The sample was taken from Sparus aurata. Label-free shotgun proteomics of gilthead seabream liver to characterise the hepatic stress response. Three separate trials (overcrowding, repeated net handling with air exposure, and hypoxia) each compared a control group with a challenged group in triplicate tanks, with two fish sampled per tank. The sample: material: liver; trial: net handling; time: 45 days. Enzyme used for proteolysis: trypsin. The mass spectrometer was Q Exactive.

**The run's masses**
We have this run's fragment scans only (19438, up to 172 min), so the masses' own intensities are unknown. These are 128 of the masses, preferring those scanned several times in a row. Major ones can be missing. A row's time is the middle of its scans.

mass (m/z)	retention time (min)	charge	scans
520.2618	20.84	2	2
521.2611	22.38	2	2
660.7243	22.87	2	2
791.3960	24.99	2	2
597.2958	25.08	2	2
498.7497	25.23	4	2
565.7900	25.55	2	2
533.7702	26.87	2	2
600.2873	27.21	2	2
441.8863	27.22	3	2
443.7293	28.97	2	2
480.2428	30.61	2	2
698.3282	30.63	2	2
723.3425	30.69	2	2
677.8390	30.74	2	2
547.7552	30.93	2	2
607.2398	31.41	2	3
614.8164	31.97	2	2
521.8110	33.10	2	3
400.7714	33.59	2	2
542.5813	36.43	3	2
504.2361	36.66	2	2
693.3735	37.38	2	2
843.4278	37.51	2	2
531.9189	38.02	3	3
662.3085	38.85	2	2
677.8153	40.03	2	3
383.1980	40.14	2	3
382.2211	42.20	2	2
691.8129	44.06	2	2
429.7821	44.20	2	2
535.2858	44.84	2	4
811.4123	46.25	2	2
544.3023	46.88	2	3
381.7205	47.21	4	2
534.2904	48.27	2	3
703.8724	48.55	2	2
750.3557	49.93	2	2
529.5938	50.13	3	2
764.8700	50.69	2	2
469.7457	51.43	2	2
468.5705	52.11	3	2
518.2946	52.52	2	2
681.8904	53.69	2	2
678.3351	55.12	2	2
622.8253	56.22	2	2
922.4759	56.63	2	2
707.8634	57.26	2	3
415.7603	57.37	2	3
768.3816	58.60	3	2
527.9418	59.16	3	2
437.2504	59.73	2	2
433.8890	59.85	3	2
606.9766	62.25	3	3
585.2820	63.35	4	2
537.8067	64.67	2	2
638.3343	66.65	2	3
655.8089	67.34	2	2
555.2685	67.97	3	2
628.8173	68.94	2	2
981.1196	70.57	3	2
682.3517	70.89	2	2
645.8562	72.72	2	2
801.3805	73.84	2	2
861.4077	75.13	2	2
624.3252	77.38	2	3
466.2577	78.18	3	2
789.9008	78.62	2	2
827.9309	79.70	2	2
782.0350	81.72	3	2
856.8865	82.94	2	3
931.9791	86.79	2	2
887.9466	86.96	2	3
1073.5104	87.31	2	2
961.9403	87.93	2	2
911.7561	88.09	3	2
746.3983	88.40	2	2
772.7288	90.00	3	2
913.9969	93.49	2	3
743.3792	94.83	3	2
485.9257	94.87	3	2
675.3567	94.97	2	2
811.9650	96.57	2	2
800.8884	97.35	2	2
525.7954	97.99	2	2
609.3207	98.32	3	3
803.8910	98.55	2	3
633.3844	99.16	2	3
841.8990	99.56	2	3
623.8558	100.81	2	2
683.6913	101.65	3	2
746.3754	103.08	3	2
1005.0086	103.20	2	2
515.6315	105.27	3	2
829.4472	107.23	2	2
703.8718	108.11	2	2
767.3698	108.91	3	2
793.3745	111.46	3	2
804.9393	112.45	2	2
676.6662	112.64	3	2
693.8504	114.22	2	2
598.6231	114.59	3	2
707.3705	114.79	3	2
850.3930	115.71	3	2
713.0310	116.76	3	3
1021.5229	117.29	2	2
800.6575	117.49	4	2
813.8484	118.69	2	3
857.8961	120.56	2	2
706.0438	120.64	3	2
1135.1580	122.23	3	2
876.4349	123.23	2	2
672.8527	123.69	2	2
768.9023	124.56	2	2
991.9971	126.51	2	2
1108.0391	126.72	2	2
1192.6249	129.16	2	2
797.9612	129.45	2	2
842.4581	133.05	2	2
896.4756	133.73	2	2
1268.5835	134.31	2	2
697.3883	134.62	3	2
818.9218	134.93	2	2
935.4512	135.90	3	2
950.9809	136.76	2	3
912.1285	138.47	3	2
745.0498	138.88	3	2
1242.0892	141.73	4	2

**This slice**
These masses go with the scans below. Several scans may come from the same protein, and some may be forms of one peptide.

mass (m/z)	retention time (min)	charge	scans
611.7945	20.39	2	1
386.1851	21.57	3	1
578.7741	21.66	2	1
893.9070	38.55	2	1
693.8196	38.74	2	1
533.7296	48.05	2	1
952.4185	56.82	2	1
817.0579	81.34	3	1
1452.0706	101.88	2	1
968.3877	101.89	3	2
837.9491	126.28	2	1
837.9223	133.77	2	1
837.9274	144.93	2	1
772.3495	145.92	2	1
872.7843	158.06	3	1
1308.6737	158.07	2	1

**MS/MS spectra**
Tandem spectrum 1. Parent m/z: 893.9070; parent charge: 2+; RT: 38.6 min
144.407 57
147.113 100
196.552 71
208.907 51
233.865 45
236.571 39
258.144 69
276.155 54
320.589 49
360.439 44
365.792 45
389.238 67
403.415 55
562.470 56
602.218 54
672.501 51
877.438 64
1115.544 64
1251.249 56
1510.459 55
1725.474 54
Top candidate: SGSNYYHTC[Carbamidomethyl]GGTLIEK
Conf.: fairly confident, 90%
Protein: pancreatic elastase (CELA1, A0A671UE78)
Fragment matches:
ion	m/z
y_1	147.113
y_2-18	258.144
y_3	389.238
y_10	1115.544
y_8	877.438
y_2	276.155

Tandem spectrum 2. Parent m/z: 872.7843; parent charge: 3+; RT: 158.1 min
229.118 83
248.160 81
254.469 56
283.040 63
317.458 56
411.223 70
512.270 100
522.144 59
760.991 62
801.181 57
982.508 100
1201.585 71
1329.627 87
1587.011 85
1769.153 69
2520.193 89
Top candidate: GILEYLTVAEVVESMEDLITYTK
Conf.: tentative, 60%
Protein: Vinculin (VCL, A0A671YIS2), if the peptide is right
Fragment matches:
ion	m/z
y_4	512.270
y_8	982.508
y_11	1329.627
y_2	248.160
y_3	411.223

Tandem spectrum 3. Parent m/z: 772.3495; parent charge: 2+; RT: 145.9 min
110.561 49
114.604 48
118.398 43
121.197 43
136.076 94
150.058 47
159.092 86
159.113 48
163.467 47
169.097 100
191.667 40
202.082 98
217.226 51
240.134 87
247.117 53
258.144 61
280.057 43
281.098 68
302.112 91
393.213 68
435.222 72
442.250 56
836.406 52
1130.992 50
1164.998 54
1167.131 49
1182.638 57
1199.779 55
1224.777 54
Top candidate: VSAYIDWINSNMM
Conf.: fairly confident, 90%
Protein: pancreatic elastase (CELA1, A0A671UE78)
Fragment matches:
ion	m/z
b_2-18	169.097
Y immonium	136.076
b_3-18	240.134
W immonium	159.092
int. SAYI	435.222
y_2	281.098
b_3	258.144
a_2	159.113
y_1	150.058

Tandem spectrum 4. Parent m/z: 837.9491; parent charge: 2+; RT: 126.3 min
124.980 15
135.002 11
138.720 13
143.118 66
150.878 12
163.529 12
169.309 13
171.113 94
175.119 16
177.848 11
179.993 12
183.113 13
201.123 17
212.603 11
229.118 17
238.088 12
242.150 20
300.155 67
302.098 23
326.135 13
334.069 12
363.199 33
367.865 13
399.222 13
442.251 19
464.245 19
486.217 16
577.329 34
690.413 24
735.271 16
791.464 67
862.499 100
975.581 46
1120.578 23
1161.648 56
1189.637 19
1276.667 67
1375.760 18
Top candidate: AVEVDGELATILTSTR
Conf.: confident, 99%
Protein: a variant or close relative of Arsenite methyltransferase (AS3MT, A0A671TYC6)
Fragment matches:
ion	m/z
y_8	862.499
b_2	171.113
y_12	1276.667
b_3	300.155
y_7	791.464
a_2	143.118
y_11	1161.648
y_9	975.581
y_5	577.329
y_3	363.199
y_6	690.413
int. DGE	302.098
y_4	464.245
int. VE	229.118
int. VE-28	201.123
y_1	175.119
b_4	399.222

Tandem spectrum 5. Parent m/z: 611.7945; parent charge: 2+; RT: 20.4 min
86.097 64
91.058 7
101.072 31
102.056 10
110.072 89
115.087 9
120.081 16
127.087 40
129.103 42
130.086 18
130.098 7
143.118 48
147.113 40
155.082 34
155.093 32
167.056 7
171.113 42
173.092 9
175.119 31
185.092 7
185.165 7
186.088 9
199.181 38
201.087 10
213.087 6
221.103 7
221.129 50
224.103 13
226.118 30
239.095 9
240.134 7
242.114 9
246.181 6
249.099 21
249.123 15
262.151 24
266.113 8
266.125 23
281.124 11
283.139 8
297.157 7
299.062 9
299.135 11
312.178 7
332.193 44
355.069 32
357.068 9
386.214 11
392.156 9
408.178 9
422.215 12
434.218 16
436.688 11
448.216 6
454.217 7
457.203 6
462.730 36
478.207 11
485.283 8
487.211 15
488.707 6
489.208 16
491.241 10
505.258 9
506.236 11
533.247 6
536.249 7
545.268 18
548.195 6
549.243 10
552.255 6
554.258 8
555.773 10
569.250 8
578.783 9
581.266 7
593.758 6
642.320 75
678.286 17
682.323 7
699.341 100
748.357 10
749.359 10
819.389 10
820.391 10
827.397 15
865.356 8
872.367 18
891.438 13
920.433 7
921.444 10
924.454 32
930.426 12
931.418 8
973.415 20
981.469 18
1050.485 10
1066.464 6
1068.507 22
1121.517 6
Top candidate: GPSGPQGPPGESR
Conf.: confident, 99%
Protein: Collagen alpha-1(XII) chain (COL12A1, A0A671YER5)
Fragment matches:
ion	m/z
y_7	699.341
y_6	642.320
a_2	127.087
y_9^2	462.730
b_2	155.082
y_9	924.454
Q immonium	101.072
y_1	175.119
y_2	262.151
y_11	1068.507
y_10	981.469
y_5	545.268
y_8	827.397
b_3-18	224.103
b_4	299.135
b_4-18	281.124
b_6-18	506.236
y_10^2	491.241
E immonium	102.056
b_3	242.114
int. GPQ	283.139
y_9-17^2	454.217
b_7	581.266
y_4	448.216

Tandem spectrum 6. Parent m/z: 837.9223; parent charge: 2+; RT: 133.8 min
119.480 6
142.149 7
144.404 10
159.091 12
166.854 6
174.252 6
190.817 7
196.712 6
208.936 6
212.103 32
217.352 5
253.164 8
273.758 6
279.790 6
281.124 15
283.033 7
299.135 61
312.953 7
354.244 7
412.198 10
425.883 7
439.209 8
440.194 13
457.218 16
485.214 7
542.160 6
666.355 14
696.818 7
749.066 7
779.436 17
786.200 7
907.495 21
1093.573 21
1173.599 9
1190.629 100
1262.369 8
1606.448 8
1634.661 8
Top candidate: PNSWPWQISLQYR
Conf.: confident, 99%
Protein: pancreatic elastase (CELA1, A0A671UE78)
Fragment matches:
ion	m/z
y_9	1190.629
b_3	299.135
b_2	212.103
y_8	1093.573
y_7	907.495
y_6	779.436
a_4	457.218
b_3-18	281.124
y_5	666.355
W immonium	159.091
int. PWQ	412.198
y_9-17	1173.599
b_4	485.214

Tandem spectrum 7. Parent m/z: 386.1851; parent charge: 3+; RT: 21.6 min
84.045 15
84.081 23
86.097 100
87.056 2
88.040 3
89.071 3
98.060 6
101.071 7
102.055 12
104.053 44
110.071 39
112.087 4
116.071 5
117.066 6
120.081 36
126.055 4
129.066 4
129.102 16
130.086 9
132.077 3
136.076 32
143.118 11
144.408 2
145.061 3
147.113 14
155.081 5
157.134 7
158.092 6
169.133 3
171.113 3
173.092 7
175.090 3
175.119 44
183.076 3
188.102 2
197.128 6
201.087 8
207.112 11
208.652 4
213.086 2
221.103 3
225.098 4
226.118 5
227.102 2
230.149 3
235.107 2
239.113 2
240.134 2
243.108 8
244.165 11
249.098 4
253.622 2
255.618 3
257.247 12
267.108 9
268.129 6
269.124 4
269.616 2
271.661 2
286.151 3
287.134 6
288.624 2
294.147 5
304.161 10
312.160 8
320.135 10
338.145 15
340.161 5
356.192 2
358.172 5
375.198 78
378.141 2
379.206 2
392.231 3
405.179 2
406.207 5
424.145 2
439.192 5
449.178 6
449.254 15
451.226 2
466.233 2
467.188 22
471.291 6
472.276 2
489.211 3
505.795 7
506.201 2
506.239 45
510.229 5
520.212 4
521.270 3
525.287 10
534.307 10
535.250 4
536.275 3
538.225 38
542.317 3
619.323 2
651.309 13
Top candidate: AEHEALMAER
Conf.: confident, 99%
Protein: threonine--tRNA ligase (TARS1, A0A671XGP8)
Fragment matches:
ion	m/z
L/I immonium	86.097
y_3	375.198
y_4	506.239
y_1	175.119
M immonium	104.053
H immonium	110.071
b_5	538.225
b_4	467.188
E-18 immonium	84.045
b_3	338.145
b_6	651.309
E immonium	102.055
y_2	304.161
b_3-18	320.135
int. EH	267.108
b_2	201.087
a_2	173.092
y_1-17	158.092
b_4-18	449.178
y_2-17	287.134
a_5	510.229
a_4	439.192
y_3-17	358.172
b_5-18	520.212
R-17 immonium	112.087
int. EH-18	249.098
y_4-17	489.211
y_2-18	286.151
b_2-18	183.076
b_5^2	269.616
int. EH-28	239.113
y_4^2	253.622
y_5	619.323
int. HEAL	451.226
y_3^2	188.102

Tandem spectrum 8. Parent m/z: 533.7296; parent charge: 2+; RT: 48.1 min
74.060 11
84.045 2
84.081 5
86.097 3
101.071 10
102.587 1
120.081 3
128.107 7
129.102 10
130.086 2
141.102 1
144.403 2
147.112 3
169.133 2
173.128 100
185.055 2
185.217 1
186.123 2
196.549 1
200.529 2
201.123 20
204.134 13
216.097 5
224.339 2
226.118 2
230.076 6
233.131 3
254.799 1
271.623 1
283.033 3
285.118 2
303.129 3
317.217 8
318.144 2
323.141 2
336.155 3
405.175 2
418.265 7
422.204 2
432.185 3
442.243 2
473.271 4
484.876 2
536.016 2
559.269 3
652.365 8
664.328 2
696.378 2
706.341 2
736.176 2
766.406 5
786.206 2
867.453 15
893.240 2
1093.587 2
Top candidate: DNMFPEDAK
Conf.: leaning, 70%
Protein: alanine transaminase (B6A7X7), if the peptide is right
Fragment matches:
ion	m/z
y_2-17	201.123
y_1-18	129.102
b_2	230.076
K-17 immonium	84.081
F immonium	120.081
y_1	147.112
y_5	559.269
y_1-17	130.086
y_6	706.341
E-18 immonium	84.045
y_5-17^2	271.623

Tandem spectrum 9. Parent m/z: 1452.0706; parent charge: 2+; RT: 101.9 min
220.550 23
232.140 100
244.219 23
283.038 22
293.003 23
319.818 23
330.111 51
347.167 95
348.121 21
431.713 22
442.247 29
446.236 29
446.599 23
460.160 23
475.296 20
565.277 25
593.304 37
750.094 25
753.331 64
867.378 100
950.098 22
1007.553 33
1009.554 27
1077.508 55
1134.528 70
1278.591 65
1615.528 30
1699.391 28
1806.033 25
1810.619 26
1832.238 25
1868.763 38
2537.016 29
Top candidate: DTMVC[Carbamidomethyl]GGGGAESGC[Carbamidomethyl]NGDSGGPLNC[Carbamidomethyl]FVDGR
Conf.: fairly confident, 90%
Protein: pancreatic elastase (CELA1, A0A671UE78)
Fragment matches:
ion	m/z
y_2	232.140
y_7	867.378
y_3	347.167
y_10	1134.528
y_12	1278.591
y_6	753.331
y_9	1077.508
b_3-18	330.111
y_18	1868.763
y_5	593.304
y_4	446.236
b_3	348.121

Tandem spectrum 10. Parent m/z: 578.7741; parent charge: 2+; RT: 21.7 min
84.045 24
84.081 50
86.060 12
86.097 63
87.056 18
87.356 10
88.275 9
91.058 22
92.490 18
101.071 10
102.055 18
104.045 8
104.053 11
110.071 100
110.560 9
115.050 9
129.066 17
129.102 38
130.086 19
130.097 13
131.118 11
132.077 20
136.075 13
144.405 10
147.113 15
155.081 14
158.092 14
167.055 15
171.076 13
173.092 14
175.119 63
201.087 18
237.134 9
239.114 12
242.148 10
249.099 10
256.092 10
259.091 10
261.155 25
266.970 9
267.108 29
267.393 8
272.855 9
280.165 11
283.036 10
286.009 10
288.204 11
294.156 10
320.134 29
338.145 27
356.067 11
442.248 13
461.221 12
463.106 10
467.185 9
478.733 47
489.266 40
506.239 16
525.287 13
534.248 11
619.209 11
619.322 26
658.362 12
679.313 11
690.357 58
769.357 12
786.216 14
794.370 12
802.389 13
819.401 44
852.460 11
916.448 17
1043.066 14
Same neutral mass as scan 7, at another charge and at about the same time. The peaks in common include scan 7's b_2, b_3, b_4, y_1, y_4 and y_5.
Top candidate: AEHEALMAER
Conf.: confident, 99%
Protein: threonine--tRNA ligase (TARS1, A0A671XGP8)
Fragment matches:
ion	m/z
H immonium	110.071
L/I immonium	86.097
y_1	175.119
y_6	690.357
y_8^2	478.733
y_7	819.401
int. EH	267.108
b_3-18	320.134
b_3	338.145
y_5	619.322
E-18 immonium	84.045
E immonium	102.055
b_2	201.087
y_4	506.239
y_1-17	158.092
a_2	173.092
int. EH-28	239.114
M immonium	104.053
y_9-18^2	534.248
int. EH-18	249.099
b_4	467.185

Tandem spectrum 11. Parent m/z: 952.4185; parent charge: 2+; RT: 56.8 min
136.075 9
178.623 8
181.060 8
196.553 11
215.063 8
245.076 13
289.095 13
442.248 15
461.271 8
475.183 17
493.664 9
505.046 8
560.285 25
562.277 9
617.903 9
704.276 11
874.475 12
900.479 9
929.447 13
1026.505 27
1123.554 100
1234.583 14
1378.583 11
Top candidate: EDFTC[Carbamidomethyl]QPPGGPSAPC[Carbamidomethyl]GVK
Conf.: fairly confident, 90%
Protein: Arsenite methyltransferase (AS3MT, A0A671TYC6)
Fragment matches:
ion	m/z
y_12	1123.554
y_11	1026.505
y_5	560.285
b_4-18	475.183
y_13-17	1234.583
y_10	929.447
int. C[Carbamidomethyl]Q	289.095
b_2	245.076
y_12^2	562.277

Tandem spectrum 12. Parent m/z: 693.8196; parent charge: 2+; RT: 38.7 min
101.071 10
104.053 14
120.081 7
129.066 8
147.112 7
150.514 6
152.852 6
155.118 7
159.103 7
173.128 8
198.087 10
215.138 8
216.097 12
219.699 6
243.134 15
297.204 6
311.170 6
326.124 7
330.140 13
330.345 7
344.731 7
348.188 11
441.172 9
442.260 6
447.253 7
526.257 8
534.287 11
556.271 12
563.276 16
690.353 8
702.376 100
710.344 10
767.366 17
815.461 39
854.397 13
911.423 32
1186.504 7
Top candidate: LSSGMGSGFGSAGGSK
Conf.: confident, 99%
Protein: Keratin 18b (LOC115584132, A0A671XAV3) (or a close relative)
Fragment matches:
ion	m/z
y_11	911.423
y_9	767.366
y_7	563.276
M immonium	104.053
y_10	854.397
y_4	348.188
y_8	710.344
a_2	173.128
y_1	147.112
F immonium	120.081
y_14	1186.504
Probable second peptide in the scan: GASQNIIPASTGAAK, charge 2, m/z 693.37; its peaks: b_2 129.066, b_3 216.097, y_5 447.253, y_6 534.287, y_8 702.376, y_9 815.461

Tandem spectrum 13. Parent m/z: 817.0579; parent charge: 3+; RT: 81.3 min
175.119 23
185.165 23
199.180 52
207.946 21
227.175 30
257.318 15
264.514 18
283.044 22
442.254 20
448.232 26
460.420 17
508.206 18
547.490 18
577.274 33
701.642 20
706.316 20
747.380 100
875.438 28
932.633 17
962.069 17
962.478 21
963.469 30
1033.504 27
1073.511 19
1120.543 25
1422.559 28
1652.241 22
Top candidate: ILEAC[Carbamidomethyl]GGHSIGAYSASQGIEC[Carbamidomethyl]IR
Conf.: fairly confident, 90%
Protein: alanine transaminase (B6A7X7)
Fragment matches:
ion	m/z
y_6	747.380
a_2	199.180
y_4	577.274
b_2	227.175
y_7	875.438
y_9	1033.504
y_3	448.232
y_10	1120.543
y_1	175.119
y_8	962.478

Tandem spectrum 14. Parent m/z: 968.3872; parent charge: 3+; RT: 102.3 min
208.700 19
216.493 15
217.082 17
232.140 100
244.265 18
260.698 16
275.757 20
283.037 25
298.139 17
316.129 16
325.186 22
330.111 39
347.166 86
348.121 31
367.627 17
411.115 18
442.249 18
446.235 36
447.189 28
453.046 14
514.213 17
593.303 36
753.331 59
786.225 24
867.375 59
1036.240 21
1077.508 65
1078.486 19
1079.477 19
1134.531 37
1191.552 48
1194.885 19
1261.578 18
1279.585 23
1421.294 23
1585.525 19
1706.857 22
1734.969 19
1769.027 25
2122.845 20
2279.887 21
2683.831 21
Same neutral mass as scan 9, in a different charge state and at about the same time. Recurring here: that scan's y_2, y_3, y_4, y_5, y_6, y_7, y_9 and y_10.
Top candidate: DTMVC[Carbamidomethyl]GGGGAESGC[Carbamidomethyl]NGDSGGPLNC[Carbamidomethyl]FVDGR
Conf.: fairly confident, 90%
Protein: pancreatic elastase (CELA1, A0A671UE78)
Fragment matches:
ion	m/z
y_2	232.140
y_3	347.166
y_9	1077.508
y_6	753.331
y_7	867.375
y_11	1191.552
b_3-18	330.111
y_10	1134.531
y_5	593.303
y_4	446.235
b_3	348.121
b_4	447.189
int. PLN	325.186
y_24-17	2279.887
b_2	217.082

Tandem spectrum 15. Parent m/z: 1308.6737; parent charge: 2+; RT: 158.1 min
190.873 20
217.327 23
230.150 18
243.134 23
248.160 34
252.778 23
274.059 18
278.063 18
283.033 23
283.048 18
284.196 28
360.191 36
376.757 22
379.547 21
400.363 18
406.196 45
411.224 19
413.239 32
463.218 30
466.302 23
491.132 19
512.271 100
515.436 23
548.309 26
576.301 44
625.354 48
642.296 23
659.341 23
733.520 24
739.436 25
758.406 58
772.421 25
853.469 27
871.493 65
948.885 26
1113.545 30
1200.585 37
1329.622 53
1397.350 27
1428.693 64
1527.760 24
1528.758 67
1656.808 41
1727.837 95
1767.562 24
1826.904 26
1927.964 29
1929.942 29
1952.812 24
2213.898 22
Top candidate: GILEYLTVAEVVESMEDLITYTK
Conf.: confident, 99%
Protein: Vinculin (VCL, A0A671YIS2)
Fragment matches:
ion	m/z
y_4	512.271
y_15	1727.837
b_8-18	871.493
y_12	1428.693
y_11	1329.622
y_5	625.354
int. LEY	406.196
b_5	576.301
y_14	1656.808
y_10	1200.585
y_2	248.160
b_4	413.239
y_9	1113.545
y_17	1927.964
b_3	284.196
y_7	853.469
a_5	548.309
y_16	1826.904
b_7-18	772.421
y_13	1527.760
int. LE	243.134
y_3	411.224
y_2-18	230.150

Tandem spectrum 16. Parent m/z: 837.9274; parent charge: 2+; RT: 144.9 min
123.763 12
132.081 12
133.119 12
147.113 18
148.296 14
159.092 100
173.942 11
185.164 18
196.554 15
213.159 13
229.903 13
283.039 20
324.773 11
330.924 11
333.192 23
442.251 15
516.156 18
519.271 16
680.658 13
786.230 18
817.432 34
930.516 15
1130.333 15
Top candidate: VLWGEC[Carbamidomethyl]LGGALWWK
Conf.: fairly confident, 90%
Protein: Arsenite methyltransferase (AS3MT, A0A671TYC6)
Fragment matches:
ion	m/z
W immonium	159.092
y_7	817.432
y_2	333.192
a_2	185.164
y_1	147.113
y_3	519.271
y_8	930.516
b_2	213.159

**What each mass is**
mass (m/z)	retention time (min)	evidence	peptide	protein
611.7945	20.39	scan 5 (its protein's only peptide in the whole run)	GPSGPQGPPGESR	COL12A1 (rests on one peptide)
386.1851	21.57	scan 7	AEHEALMAER	TARS1
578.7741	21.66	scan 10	AEHEALMAER	TARS1
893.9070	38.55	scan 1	SGSNYYHTC[Carbamidomethyl]GGTLIEK	CELA1
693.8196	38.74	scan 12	LSSGMGSGFGSAGGSK	Keratin 18b (A0A671XAV3) (or a close relative)
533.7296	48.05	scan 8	DNMFPEDAK (uncertain)	alanine transaminase (B6A7X7), if the peptide is right
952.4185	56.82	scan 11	EDFTC[Carbamidomethyl]QPPGGPSAPC[Carbamidomethyl]GVK	AS3MT
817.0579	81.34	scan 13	ILEAC[Carbamidomethyl]GGHSIGAYSASQGIEC[Carbamidomethyl]IR	alanine transaminase (B6A7X7)
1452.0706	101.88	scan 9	DTMVC[Carbamidomethyl]GGGGAESGC[Carbamidomethyl]NGDSGGPLNC[Carbamidomethyl]FVDGR	CELA1
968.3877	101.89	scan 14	DTMVC[Carbamidomethyl]GGGGAESGC[Carbamidomethyl]NGDSGGPLNC[Carbamidomethyl]FVDGR	CELA1
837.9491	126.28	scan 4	AVEVDGELATILTSTR	a variant or close relative of AS3MT
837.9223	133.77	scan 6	PNSWPWQISLQYR	CELA1
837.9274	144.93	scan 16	VLWGEC[Carbamidomethyl]LGGALWWK	AS3MT
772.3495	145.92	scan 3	VSAYIDWINSNMM	CELA1
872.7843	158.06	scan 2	GILEYLTVAEVVESMEDLITYTK (uncertain)	VCL, if the peptide is right
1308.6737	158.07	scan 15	GILEYLTVAEVVESMEDLITYTK	VCL

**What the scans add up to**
- Scans 1, 3, 6, 9 and 14: 4 peptides of pancreatic elastase (CELA1, A0A671UE78). These scans cover residues 40-68, 201-229 and 256-268 of its 268 residues.
- Scans 4, 11 and 16: 3 peptides of Arsenite methyltransferase (AS3MT, A0A671TYC6) or of its close relatives.